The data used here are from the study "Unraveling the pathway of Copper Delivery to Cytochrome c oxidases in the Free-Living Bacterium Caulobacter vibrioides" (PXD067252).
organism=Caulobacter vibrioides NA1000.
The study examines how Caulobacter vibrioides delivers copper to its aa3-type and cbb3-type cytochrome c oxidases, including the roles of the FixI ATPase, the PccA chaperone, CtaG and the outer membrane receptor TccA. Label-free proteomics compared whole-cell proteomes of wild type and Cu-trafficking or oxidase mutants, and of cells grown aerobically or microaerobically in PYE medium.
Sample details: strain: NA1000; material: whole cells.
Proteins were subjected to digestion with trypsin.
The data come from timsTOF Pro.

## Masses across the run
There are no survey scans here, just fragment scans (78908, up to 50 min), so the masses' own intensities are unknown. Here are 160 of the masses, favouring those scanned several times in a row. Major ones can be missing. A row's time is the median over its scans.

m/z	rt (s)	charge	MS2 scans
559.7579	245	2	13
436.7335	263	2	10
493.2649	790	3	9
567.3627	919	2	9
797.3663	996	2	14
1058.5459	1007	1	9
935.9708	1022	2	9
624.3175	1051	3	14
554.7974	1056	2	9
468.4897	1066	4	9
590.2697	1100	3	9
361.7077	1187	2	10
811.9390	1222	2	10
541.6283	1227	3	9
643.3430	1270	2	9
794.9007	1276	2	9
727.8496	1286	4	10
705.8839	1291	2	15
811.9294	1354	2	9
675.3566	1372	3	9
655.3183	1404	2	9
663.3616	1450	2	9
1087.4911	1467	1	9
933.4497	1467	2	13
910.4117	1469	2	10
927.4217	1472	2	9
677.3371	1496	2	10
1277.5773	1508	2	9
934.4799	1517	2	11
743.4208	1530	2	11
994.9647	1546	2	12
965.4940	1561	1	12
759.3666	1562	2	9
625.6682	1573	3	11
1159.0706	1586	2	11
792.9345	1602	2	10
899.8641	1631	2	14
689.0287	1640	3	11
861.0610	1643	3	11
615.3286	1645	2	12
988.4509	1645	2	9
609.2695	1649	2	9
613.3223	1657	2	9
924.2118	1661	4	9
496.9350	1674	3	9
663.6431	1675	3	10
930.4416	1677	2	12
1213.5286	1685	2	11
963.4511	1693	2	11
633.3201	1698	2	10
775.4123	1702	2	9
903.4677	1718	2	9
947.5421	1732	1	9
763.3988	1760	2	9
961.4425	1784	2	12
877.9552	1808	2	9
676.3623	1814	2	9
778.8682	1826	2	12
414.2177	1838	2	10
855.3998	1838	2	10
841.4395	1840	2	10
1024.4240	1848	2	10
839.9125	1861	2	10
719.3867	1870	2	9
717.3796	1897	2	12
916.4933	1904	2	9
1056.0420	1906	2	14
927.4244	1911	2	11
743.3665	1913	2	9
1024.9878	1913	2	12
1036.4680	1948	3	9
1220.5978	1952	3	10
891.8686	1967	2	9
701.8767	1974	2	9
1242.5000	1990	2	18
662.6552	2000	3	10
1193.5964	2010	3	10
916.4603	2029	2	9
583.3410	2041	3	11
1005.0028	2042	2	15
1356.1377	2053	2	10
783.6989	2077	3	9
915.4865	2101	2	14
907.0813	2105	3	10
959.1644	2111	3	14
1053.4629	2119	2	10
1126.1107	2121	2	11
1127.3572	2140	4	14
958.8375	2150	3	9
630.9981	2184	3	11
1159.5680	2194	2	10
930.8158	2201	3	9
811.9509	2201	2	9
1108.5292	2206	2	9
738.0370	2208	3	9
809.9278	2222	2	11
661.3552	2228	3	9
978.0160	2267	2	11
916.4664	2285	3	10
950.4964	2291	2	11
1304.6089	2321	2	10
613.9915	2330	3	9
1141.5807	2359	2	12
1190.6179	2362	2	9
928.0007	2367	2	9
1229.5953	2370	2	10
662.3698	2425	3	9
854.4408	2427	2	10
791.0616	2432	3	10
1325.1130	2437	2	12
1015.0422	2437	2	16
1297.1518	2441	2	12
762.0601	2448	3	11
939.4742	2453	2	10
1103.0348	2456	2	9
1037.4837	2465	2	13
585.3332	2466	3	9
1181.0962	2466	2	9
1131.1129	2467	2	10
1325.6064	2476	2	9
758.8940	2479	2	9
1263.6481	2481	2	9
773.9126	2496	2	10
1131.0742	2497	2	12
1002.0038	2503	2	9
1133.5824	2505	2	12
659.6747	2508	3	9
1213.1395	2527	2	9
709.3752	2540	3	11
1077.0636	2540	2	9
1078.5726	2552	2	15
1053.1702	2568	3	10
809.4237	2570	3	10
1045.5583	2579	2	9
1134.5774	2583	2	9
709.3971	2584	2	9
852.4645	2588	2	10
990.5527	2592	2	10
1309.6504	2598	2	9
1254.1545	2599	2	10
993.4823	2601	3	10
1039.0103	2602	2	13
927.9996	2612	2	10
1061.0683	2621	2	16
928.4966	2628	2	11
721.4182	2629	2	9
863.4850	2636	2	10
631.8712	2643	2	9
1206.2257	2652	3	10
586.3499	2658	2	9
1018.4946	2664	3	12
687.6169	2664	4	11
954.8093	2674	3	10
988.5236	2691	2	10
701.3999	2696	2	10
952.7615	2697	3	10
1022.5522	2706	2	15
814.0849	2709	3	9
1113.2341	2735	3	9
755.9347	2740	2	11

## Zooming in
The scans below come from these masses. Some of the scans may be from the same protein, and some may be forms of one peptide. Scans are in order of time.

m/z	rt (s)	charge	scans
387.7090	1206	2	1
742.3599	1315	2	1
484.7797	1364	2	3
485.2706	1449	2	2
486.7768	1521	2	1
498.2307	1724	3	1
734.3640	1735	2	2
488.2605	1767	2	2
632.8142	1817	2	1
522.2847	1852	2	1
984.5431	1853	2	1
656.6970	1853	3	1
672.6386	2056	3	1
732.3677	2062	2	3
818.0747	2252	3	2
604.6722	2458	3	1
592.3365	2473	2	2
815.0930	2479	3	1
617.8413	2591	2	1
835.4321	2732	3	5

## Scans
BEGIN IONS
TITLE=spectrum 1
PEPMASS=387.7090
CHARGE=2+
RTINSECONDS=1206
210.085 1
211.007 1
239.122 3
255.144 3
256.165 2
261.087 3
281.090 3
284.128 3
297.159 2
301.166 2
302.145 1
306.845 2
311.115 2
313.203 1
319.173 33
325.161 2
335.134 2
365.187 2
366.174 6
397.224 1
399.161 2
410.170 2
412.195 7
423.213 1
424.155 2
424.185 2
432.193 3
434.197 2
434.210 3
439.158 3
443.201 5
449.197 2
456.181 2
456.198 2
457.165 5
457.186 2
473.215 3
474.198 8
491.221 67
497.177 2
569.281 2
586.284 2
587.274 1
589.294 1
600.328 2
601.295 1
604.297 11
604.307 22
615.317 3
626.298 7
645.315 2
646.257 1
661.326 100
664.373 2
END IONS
Assignment: LGLGDGSR
Assignment confidence: 99%
Lower-ranked matches: none found
Ion assignments:
  301.166 y3-H2O+
  302.145 y3-NH3+
  319.173 y3+
  434.197 y4+
  473.215 y5-H2O+
  474.198 y5-NH3+
  491.221 y5+
  587.274 y6-NH3+
  604.307 y6+
  661.326 y7+

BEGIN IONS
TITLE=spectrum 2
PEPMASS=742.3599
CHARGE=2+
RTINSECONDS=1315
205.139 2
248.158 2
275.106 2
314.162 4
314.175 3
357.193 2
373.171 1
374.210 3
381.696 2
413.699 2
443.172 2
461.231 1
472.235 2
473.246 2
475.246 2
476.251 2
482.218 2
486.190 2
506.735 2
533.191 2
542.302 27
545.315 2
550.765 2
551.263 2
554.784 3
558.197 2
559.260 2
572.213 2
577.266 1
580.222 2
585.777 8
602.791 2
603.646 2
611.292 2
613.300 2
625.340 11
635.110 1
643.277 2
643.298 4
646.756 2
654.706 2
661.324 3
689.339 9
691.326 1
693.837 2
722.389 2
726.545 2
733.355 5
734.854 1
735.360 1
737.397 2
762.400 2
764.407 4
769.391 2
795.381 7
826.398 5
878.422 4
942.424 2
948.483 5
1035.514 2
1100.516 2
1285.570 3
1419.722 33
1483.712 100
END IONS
Assignment: VVDASWHM(+15.99)PAAQR
Assignment confidence: 99%
Lower-ranked matches: none found
Ion assignments:
  314.175 b3+
  357.193 y3-NH3+
  373.171 int VDAS
  374.210 y3+
  413.699 y7++
  472.235 b5+
  482.218 int ASWH
  506.735 y8++
  542.302 y5+
  577.266 y10-NH3++
  585.777 y10++
  611.292 y11-CH4SO++
  625.340 y6-CH4SO+
  643.298 y11++
  689.339 y6+
  733.355 parent-H2O++
  762.400 y7-CH4SO+
  795.381 b7+
  826.398 y7+
  942.424 b8+
  948.483 y8-CH4SO+
  1035.514 y9-CH4SO+
  1285.570 y11+
  1483.712 parent+

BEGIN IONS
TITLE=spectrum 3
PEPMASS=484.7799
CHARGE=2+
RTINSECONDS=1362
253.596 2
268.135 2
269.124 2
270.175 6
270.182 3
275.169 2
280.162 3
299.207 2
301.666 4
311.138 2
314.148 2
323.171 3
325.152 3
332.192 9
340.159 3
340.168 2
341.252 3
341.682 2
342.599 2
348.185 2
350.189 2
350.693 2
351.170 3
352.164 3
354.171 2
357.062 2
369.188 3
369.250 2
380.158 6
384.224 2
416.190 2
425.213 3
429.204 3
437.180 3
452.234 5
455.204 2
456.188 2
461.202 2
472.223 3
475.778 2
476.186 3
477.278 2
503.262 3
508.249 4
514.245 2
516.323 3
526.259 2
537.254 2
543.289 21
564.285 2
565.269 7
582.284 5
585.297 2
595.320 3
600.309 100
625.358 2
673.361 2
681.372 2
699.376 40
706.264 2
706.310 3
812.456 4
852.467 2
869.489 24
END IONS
Assignment: VGLVGPNGAGK
Assignment confidence: 99%
Lower-ranked matches: none found
Ion assignments:
  269.124 int GPN
  270.182 b3+
  275.169 y3+
  332.192 y4+
  340.159 int PNGA
  341.252 a4+
  341.682 y8-NH3++
  350.189 y8++
  369.250 b4+
  429.204 y5-NH3+
  475.778 parent-H2O++
  526.259 y6-NH3+
  543.289 y6+
  600.309 y7+
  699.376 y8+
  812.456 y9+
  852.467 y10-NH3+
  869.489 y10+

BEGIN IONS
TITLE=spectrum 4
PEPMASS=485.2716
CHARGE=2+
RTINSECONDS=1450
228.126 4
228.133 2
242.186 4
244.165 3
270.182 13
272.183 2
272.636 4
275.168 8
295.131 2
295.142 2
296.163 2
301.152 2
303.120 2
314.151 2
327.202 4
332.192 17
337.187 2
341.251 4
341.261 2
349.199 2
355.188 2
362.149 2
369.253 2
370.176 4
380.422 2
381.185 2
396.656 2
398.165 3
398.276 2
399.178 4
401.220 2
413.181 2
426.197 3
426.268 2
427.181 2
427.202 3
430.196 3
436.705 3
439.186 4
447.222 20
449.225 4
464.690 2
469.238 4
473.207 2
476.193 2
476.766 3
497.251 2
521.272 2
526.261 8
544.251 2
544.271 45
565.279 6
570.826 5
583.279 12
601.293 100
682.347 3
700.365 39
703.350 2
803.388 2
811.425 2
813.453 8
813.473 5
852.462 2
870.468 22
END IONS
Against scan 3, this peptide measures about 0.98 Da heavier. Shared peaks include that scan's b3+, b4+, y3+ and y4+. Moved by the same mass: scan 3's y6+ to 544.271, y7+ to 601.293, y8+ to 700.365, y9+ to 813.453, y10+ to 870.468.
Assignment: VGLVGPN(+0.98)GAGK
Assignment confidence: 99%
Lower-ranked matches: none found
Ion assignments:
  242.186 a3+
  270.182 b3+
  272.636 y6++
  275.168 y3+
  301.152 y7++
  327.202 int GLVG
  332.192 y4+
  369.253 b4+
  398.165 int PN(+0.98)GAG
  398.276 a5+
  426.268 b5+
  430.196 y5-NH3+
  447.222 y5+
  476.766 parent-NH3++
  544.271 y6+
  601.293 y7+
  700.365 y8+
  813.453 y9+
  870.468 y10+

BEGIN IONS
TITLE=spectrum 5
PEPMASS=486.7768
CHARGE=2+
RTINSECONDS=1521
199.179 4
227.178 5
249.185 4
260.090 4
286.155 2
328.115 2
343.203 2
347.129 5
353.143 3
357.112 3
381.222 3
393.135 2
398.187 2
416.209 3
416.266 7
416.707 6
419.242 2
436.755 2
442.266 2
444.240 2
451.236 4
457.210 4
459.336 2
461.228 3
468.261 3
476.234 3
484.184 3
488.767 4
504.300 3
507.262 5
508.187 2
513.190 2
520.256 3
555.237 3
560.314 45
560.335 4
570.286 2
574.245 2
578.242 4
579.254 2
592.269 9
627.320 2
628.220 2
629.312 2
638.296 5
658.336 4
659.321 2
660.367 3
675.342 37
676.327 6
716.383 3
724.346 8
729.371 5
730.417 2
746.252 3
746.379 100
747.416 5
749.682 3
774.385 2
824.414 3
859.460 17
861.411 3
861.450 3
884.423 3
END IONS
Assignment: LLADGSLQR
Assignment confidence: 99%
Lower-ranked matches: none found
Ion assignments:
  199.179 a2+
  227.178 b2+
  286.155 y2-NH3+
  416.266 y3+
  560.314 y5+
  675.342 y6+
  746.379 y7+
  859.460 y8+

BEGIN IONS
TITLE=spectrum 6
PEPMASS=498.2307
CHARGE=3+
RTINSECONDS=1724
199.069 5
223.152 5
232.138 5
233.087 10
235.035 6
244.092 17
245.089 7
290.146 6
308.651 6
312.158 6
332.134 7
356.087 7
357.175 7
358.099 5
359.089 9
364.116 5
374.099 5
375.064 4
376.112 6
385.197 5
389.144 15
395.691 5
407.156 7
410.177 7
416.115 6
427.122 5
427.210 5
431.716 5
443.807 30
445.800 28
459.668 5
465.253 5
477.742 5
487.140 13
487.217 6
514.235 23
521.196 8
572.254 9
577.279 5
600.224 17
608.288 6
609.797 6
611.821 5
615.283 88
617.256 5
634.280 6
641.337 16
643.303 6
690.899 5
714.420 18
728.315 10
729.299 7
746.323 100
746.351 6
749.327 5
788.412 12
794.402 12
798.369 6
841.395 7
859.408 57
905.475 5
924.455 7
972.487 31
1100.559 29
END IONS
Assignment: NYDGALLMTSHDR
Assignment confidence: 99%
Lower-ranked matches: none found
Ion assignments:
  244.092 int DGA
  290.146 y2+
  357.175 int DGAL
  376.112 b3-NH3+
  407.156 int YDGA
  410.177 y3-NH3+
  427.210 y3+
  477.742 y8-H2O++
  514.235 y4+
  521.196 b5+
  608.288 y11++
  615.283 y5+
  617.256 b6-NH3+
  634.280 b6+
  728.315 y6-H2O+
  729.299 y6-NH3+
  746.323 y6+
  841.395 y7-H2O+
  859.408 y7+
  972.487 y8+
  1100.559 y10+

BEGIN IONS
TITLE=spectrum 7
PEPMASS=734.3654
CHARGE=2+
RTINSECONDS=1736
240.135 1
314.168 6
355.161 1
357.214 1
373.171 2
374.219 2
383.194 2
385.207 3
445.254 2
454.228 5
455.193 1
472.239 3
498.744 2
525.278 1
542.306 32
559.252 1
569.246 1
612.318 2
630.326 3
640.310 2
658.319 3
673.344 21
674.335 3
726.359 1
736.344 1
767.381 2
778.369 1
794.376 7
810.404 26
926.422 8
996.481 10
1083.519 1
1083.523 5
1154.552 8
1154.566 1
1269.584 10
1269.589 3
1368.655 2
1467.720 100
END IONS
Against scan 2, this peptide measures about 15.99 Da lighter. The peaks in common include scan 2's b3+, b5+, y3+ and y5+. Shifted by that mass, divided by the ion's charge: scan 2's b8+ to 926.422, y6+ to 673.344, y7+ to 810.404, y8++ to 498.744, y11+ to 1269.584.
Assignment: VVDASWHMPAAQR
Assignment confidence: 99%
Lower-ranked matches: none found
Ion assignments:
  240.135 int PAA
  314.168 b3+
  357.214 a4+
  373.171 int VDAS
  374.219 y3+
  385.207 b4+
  445.254 y4+
  454.228 b5-H2O+
  472.239 b5+
  498.744 y8++
  525.278 y5-NH3+
  542.306 y5+
  630.326 a6+
  640.310 b6-H2O+
  658.319 b6+
  673.344 y6+
  810.404 y7+
  926.422 b8+
  996.481 y8+
  1083.519 y9+
  1154.552 y10+
  1269.584 y11+
  1368.655 y12+
  1467.720 parent+

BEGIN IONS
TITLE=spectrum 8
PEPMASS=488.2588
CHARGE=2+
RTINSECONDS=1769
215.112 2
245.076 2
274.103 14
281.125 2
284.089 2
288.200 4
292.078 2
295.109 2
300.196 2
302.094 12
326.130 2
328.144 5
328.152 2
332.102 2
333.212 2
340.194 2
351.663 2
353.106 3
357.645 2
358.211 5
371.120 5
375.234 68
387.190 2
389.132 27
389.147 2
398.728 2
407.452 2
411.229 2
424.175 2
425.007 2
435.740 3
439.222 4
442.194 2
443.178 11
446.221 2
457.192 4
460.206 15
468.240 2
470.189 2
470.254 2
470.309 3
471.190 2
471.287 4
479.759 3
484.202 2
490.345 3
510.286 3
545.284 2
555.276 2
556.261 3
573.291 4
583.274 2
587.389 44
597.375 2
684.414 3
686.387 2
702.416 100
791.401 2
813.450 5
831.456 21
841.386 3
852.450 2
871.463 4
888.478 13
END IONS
Assignment: SGEDVISLR
Assignment confidence: 99%
Lower-ranked matches: none found
Ion assignments:
  245.076 int ED
  274.103 b3+
  288.200 y2+
  358.211 y3-NH3+
  371.120 b4-H2O+
  375.234 y3+
  389.132 b4+
  435.740 y8-H2O++
  470.189 b5-H2O+
  470.309 y4-H2O+
  471.287 y4-NH3+
  583.274 b6-H2O+
  587.389 y5+
  702.416 y6+
  813.450 y7-H2O+
  831.456 y7+
  871.463 y8-NH3+
  888.478 y8+

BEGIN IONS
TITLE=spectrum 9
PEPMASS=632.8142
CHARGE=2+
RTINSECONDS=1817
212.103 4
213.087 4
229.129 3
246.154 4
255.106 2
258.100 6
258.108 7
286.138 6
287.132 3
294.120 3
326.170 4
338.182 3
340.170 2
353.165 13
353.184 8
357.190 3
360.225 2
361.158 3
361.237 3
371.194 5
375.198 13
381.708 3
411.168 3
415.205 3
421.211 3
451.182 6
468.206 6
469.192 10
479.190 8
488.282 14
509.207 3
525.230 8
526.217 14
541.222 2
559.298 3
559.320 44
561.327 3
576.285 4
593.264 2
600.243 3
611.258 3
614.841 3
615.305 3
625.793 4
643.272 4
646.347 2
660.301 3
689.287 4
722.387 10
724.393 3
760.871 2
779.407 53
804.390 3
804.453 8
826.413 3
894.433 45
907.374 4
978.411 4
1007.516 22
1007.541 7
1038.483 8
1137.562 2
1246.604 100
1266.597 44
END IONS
Assignment: QELDGYALEAR
Assignment confidence: 99%
Lower-ranked matches: none found
Ion assignments:
  229.129 y2-NH3+
  246.154 y2+
  258.108 b2+
  286.138 int LDG
  353.184 b3-H2O+
  357.190 y3-H2O+
  371.194 b3+
  375.198 y3+
  468.206 b4-H2O+
  469.192 b4-NH3+
  488.282 y4+
  525.230 b5-H2O+
  526.217 b5-NH3+
  559.320 y5+
  689.287 b6-NH3+
  722.387 y6+
  779.407 y7+
  894.433 y8+
  1007.516 y9+

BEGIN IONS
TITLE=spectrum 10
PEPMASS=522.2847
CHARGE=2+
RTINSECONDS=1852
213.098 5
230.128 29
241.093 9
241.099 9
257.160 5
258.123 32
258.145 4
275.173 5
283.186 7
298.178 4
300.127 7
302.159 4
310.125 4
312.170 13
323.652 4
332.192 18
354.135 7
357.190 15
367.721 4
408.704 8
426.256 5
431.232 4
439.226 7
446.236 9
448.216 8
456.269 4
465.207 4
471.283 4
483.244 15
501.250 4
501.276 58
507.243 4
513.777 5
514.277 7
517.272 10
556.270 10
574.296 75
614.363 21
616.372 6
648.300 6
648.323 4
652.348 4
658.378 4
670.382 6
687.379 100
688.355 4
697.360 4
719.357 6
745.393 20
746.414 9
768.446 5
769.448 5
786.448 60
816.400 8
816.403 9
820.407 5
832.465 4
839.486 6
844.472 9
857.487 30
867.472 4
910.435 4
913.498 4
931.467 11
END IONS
Assignment: WAVLGANGAGK
Assignment confidence: 99%
Lower-ranked matches: none found
Ion assignments:
  230.128 a2+
  257.160 y3-H2O+
  258.123 b2+
  258.145 y3-NH3+
  275.173 y3+
  332.192 y4+
  357.190 b3+
  446.236 y5+
  513.777 parent-NH3++
  517.272 y6+
  574.296 y7+
  687.379 y8+
  786.448 y9+
  857.487 y10+

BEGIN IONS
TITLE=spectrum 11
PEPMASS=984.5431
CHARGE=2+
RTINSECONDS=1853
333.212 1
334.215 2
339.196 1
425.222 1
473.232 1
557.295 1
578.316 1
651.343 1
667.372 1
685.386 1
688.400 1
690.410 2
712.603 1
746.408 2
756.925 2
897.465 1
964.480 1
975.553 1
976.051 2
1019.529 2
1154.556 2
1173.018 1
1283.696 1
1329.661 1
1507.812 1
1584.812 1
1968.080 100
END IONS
Assignment: LVAGDTKPDQGVVNIGASVK
Assignment confidence: 90%
Lower-ranked matches: none found
Ion assignments:
  333.212 y3+
  557.295 b6+
  667.372 b7-H2O+
  685.386 b7+
  688.400 y7+
  756.925 y15++
  897.465 b9+
  975.553 parent-H2O++
  976.051 parent-H2O++ iso1
  1283.696 y13+
  1507.812 b15+
  1968.080 parent+

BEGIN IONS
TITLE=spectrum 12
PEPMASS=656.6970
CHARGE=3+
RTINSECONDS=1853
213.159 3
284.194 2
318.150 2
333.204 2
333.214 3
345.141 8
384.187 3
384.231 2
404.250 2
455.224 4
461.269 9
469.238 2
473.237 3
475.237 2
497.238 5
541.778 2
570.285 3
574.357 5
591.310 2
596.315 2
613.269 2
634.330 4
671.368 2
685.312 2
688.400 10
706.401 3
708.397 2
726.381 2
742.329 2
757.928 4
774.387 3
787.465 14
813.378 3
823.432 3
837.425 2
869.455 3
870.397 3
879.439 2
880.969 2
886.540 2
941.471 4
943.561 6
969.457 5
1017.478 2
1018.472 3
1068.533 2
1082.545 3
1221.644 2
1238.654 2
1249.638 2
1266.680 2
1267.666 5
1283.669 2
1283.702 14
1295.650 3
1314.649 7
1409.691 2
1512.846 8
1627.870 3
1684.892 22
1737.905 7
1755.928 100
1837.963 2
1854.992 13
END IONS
The same neutral mass as scan 11, at another charge and at about the same time. The peaks in common include scan 11's y3+, y7+ and y13+.
Assignment: LVAGDTKPDQGVVNIGASVK
Assignment confidence: 99%
Lower-ranked matches: none found
Ion assignments:
  213.159 b2+
  284.194 b3+
  333.214 y3+
  345.141 int AGDT
  404.250 y4+
  461.269 y5+
  469.238 int KPDQ
  497.238 int PDQGV
  541.778 b11++
  574.357 y6+
  591.310 b12++
  671.368 y7-NH3+
  688.400 y7+
  706.401 y14++
  787.465 y8+
  869.455 y18-H2O++
  886.540 y9+
  943.561 y10+
  1082.545 b11+
  1266.680 y13-NH3+
  1283.702 y13+
  1512.846 y15+
  1627.870 y16+
  1684.892 y17+
  1737.905 y18-H2O+
  1755.928 y18+
  1837.963 y19-NH3+
  1854.992 y19+

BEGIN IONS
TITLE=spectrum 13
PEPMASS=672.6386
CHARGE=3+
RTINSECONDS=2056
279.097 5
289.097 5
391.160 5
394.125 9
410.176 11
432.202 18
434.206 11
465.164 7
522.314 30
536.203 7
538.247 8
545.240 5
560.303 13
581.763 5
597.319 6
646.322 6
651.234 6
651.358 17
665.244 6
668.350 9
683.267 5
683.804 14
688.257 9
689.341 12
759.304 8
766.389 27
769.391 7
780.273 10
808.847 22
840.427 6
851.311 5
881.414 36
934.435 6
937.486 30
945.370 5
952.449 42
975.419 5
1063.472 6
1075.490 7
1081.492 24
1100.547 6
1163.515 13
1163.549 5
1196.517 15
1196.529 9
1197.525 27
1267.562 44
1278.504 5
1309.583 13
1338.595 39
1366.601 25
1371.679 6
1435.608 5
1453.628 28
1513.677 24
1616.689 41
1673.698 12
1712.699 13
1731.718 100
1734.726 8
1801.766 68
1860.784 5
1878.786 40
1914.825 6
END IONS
Assignment: TLAGC(+57.02)FGFSGDDVEKPC(+57.02)R
Assignment confidence: 99%
Lower-ranked matches: none found
Ion assignments:
  289.097 int AGC(+57.02)
  432.202 y3+
  538.247 y9++
  560.303 y4+
  581.763 y10++
  683.804 y12++
  689.341 y5+
  1075.490 y9+
  1309.583 y11+
  1366.601 y12+
  1513.677 y13+
  1673.698 y14+
  1712.699 y15-H2O+
  1801.766 y16+
  1914.825 y17+
Probably mixed in: FDQAALGVDYPATAAVHDR [z=3] - b3+ 391.160, b6+ 646.322, y6+ 668.350, y7+ 769.391, y9+ 937.486, y10+ 1100.547

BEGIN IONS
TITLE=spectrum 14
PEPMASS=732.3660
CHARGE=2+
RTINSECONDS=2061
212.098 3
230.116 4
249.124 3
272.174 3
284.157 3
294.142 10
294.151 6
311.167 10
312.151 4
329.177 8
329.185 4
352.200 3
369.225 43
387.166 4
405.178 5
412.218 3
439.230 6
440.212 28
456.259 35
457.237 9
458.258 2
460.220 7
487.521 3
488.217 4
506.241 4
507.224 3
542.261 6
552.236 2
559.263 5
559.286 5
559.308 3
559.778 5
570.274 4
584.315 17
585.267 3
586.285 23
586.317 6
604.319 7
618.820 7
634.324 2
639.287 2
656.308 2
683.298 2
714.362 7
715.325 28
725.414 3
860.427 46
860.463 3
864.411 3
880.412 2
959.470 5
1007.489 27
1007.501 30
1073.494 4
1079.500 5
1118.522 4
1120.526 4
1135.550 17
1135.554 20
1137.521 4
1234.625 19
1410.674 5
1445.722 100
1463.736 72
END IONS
Assignment: QTVQFEFQSPPR
Assignment confidence: 99%
Lower-ranked matches: none found
Ion assignments:
  230.116 b2+
  272.174 y2+
  311.167 b3-H2O+
  312.151 b3-NH3+
  329.185 b3+
  352.200 y3-NH3+
  369.225 y3+
  387.166 int QFE-H2O
  405.178 int QFE
  439.230 b4-H2O+
  440.212 b4-NH3+
  456.259 y4+
  457.237 b4+
  460.220 int FQSP
  559.286 y9-H2O++
  559.778 y9-NH3++
  584.315 y5+
  604.319 b5+
  714.362 y6-NH3+
  860.427 y7+
  880.412 b7+
  1007.489 y8+
  1118.522 y9-NH3+
  1135.554 y9+
  1234.625 y10+
  1463.736 parent+

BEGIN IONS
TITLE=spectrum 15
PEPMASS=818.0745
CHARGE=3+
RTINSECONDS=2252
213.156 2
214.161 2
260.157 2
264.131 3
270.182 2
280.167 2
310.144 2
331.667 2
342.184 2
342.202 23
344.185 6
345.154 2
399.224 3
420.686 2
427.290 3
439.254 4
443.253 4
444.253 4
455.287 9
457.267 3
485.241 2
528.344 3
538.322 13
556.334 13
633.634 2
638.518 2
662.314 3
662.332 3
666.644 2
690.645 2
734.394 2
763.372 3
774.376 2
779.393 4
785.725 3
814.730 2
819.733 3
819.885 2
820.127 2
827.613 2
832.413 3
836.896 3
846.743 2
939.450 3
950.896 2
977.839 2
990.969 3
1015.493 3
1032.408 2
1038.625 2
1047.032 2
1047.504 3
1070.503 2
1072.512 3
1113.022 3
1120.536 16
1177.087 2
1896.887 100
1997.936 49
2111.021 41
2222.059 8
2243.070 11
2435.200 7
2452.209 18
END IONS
Assignment: VLELTPEGIHQYGGGYTEYVAR
Assignment confidence: 90%
Lower-ranked matches: none found
Ion assignments:
  342.202 b3+
  344.185 int ELT
  427.290 a4+
  455.287 b4+
  457.267 int LELT
  538.322 b5-H2O+
  556.334 b5+
  1015.493 y9+
  1047.504 y19-NH3++
  1072.512 y10+
  1120.536 y20++
  1177.087 y21++
  1896.887 y17+
  1997.936 y18+
  2111.021 y19+
  2222.059 y20-H2O+
  2452.209 parent+

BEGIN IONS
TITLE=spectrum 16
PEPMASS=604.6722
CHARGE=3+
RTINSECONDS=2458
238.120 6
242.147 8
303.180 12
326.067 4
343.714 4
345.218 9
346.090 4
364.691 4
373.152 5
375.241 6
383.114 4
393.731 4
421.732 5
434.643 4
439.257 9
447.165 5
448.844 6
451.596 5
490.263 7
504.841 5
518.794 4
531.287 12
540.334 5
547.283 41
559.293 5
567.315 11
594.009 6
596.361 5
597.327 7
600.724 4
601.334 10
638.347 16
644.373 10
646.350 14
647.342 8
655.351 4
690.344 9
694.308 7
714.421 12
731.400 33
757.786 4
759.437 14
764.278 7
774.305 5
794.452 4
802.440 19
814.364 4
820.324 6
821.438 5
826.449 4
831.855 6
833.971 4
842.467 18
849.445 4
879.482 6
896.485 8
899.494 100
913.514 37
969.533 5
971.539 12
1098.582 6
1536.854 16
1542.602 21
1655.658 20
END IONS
Assignment: FKPDILQAPASLLDQR
Assignment confidence: 99%
Lower-ranked matches: none found
Ion assignments:
  303.180 y2+
  439.257 int PDIL
  531.287 y4+
  567.315 int PDILQ
  597.327 y11-H2O++
  601.334 b5+
  638.347 int PDILQA
  644.373 y5+
  714.421 b6+
  731.400 y6+
  802.440 y7+
  842.467 b7+
  896.485 b8-NH3+
  899.494 y8+
  913.514 b8+
  1098.582 y10+
  1536.854 y14+

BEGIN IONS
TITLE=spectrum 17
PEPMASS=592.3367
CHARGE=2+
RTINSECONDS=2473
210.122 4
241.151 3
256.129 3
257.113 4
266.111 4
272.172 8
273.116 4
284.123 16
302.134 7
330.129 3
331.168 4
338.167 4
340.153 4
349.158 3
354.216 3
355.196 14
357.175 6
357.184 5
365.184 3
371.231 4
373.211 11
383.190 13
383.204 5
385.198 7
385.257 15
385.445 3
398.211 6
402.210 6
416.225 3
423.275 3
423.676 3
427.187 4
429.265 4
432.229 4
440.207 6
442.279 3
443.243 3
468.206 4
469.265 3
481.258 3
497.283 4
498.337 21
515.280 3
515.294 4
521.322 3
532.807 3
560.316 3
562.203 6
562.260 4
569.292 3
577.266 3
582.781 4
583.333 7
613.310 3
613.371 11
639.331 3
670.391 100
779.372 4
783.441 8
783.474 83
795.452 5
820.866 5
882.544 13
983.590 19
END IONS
Assignment: AETVLGDLIPR
Assignment confidence: 99%
Lower-ranked matches: none found
Ion assignments:
  272.172 y2+
  284.123 b3-H2O+
  302.134 b3+
  371.231 int TVLG
  383.190 b4-H2O+
  385.257 y3+
  498.337 y4+
  583.333 parent-H2O++
  613.371 y5+
  670.391 y6+
  783.474 y7+
  882.544 y8+
  983.590 y9+

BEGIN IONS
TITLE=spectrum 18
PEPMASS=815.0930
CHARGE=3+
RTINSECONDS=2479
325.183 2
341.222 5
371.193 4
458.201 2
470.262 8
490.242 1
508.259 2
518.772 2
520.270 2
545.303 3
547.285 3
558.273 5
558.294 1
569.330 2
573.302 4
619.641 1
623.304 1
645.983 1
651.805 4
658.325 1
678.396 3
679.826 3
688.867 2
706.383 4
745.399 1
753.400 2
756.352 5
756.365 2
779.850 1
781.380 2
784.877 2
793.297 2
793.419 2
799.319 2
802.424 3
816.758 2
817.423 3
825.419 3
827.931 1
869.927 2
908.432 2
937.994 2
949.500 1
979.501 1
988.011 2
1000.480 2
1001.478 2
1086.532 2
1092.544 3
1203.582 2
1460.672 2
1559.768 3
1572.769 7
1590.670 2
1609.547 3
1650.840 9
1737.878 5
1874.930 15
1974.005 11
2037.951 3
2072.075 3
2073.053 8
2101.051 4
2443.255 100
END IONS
Assignment: ADAIVVHSPAELFGPHGAALWER
Assignment confidence: 90%
Lower-ranked matches: none found
Ion assignments:
  371.193 b4+
  470.262 b5+
  490.242 y3+
  518.772 y9++
  547.285 y10++
  558.294 int PAELF
  569.330 b6+
  678.396 a7+
  706.383 b7+
  745.399 y6+
  793.419 b8+
  802.424 y7+
  1650.840 y15+
  1737.878 y16+
  1874.930 y17+
  1974.005 y18+
  2073.053 y19+
  2443.255 parent+

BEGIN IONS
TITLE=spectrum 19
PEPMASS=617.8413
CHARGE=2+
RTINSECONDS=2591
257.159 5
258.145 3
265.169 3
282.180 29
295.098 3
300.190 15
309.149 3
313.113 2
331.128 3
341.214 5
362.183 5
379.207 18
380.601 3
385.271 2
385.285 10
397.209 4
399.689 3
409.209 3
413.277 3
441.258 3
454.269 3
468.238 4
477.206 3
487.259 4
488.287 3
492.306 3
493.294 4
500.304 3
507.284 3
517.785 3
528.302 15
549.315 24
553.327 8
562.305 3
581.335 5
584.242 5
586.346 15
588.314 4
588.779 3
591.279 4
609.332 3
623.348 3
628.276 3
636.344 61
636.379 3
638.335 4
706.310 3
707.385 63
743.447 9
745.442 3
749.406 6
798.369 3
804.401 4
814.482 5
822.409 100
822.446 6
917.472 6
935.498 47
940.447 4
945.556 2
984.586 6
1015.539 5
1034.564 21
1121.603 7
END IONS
Assignment: LSVLDASGLFGR
Assignment confidence: 99%
Lower-ranked matches: none found
Ion assignments:
  258.145 int SGL
  282.180 b3-H2O+
  300.190 b3+
  331.128 int DASG
  362.183 y3-NH3+
  379.207 y3+
  413.277 b4+
  517.785 y10++
  528.302 b5+
  549.315 y5+
  581.335 b6-H2O+
  609.332 parent-NH3++
  636.344 y6+
  707.385 y7+
  804.401 y8-H2O+
  822.409 y8+
  917.472 y9-H2O+
  935.498 y9+
  1034.564 y10+
  1121.603 y11+
Probably mixed in: RGSPADVDAAVAGVLEAVR [z=3] - b8+ 798.369, y8+ 814.482, b10+ 940.447, y10+ 984.586

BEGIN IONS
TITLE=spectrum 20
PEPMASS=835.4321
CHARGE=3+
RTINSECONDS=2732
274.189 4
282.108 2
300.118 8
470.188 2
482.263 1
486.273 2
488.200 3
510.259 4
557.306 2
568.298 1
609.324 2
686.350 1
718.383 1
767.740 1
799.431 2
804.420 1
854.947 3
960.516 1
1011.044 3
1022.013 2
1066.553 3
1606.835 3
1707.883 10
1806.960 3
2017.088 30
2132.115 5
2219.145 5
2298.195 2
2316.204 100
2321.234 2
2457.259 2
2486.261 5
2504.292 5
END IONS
Assignment: STPSDPLVTTAWLAQHLEAPDVR
Assignment confidence: 99%
Lower-ranked matches: none found
Ion assignments:
  274.189 y2+
  282.108 int PSD-H2O
  300.118 int PSD
  470.188 b5-H2O+
  486.273 y4+
  488.200 b5+
  510.259 int PSDPL
  557.306 y5+
  568.298 y10++
  609.324 int PSDPLV
  686.350 y6+
  799.431 y7+
  960.516 y17++
  1066.553 y19++
  1606.835 y14+
  1707.883 y15+
  1806.960 y16+
  2017.088 y18+
  2132.115 y19+
  2219.145 y20+
  2298.195 y21-H2O+
  2316.204 y21+
  2504.292 parent+

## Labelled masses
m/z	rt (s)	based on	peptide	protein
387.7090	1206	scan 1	LGLGDGSR	3-mercaptopyruvate sulfurtransferase (A0A0H3C879)
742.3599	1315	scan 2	VVDASWHM(+15.99)PAAQR	3-mercaptopyruvate sulfurtransferase (A0A0H3C879)
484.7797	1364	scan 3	VGLVGPNGAGK	Probable ATP-binding protein YbiT (A0A0H3C5C8)
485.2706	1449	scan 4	VGLVGPN(+0.98)GAGK	Probable ATP-binding protein YbiT (A0A0H3C5C8)
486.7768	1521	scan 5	LLADGSLQR	kidO
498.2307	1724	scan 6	NYDGALLMTSHDR	Probable ATP-binding protein YbiT (A0A0H3C5C8)
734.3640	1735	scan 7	VVDASWHMPAAQR	3-mercaptopyruvate sulfurtransferase (A0A0H3C879)
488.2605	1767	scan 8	SGEDVISLR	Probable ATP-binding protein YbiT (A0A0H3C5C8)
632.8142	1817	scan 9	QELDGYALEAR	Probable ATP-binding protein YbiT (A0A0H3C5C8)
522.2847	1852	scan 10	WAVLGANGAGK	Probable ATP-binding protein YbiT (A0A0H3C5C8)
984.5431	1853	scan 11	LVAGDTKPDQGVVNIGASVK	Probable ATP-binding protein YbiT (A0A0H3C5C8)
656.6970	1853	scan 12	LVAGDTKPDQGVVNIGASVK	Probable ATP-binding protein YbiT (A0A0H3C5C8)
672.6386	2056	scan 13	TLAGC(+57.02)FGFSGDDVEKPC(+57.02)R	Probable ATP-binding protein YbiT (A0A0H3C5C8)
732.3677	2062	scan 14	QTVQFEFQSPPR	Probable ATP-binding protein YbiT (A0A0H3C5C8)
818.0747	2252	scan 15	VLELTPEGIHQYGGGYTEYVAR	Probable ATP-binding protein YbiT (A0A0H3C5C8)
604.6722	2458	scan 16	FKPDILQAPASLLDQR	kidO
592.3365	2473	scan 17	AETVLGDLIPR	kidO
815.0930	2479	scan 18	ADAIVVHSPAELFGPHGAALWER	kidO
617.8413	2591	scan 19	LSVLDASGLFGR	kidO
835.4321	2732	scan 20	STPSDPLVTTAWLAQHLEAPDVR	3-mercaptopyruvate sulfurtransferase (A0A0H3C879)

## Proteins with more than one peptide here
- Scans 1, 2, 7 and 20: 3 peptides of 3-mercaptopyruvate sulfurtransferase (CCNA_01492, A0A0H3C879). These scans cover residues 2-37 and 83-90 of its 285 residues.
- Scans 3, 4, 6, 8, 9, 10, 11, 12, 13, 14 and 15: 9 peptides of Probable ATP-binding protein YbiT (CCNA_01050, A0A0H3C5C8). These scans cover residues 30-40, 130-140, 206-218, 308-328, 353-363, 369-388, 424-441 and 509-530 of its 542 residues.
- Scans 5, 16, 17, 18 and 19: 5 peptides of Bifunctional regulator KidO (kidO, A0A0H3CDS3). These scans cover residues 46-68, 104-126 and 156-180 of its 292 residues.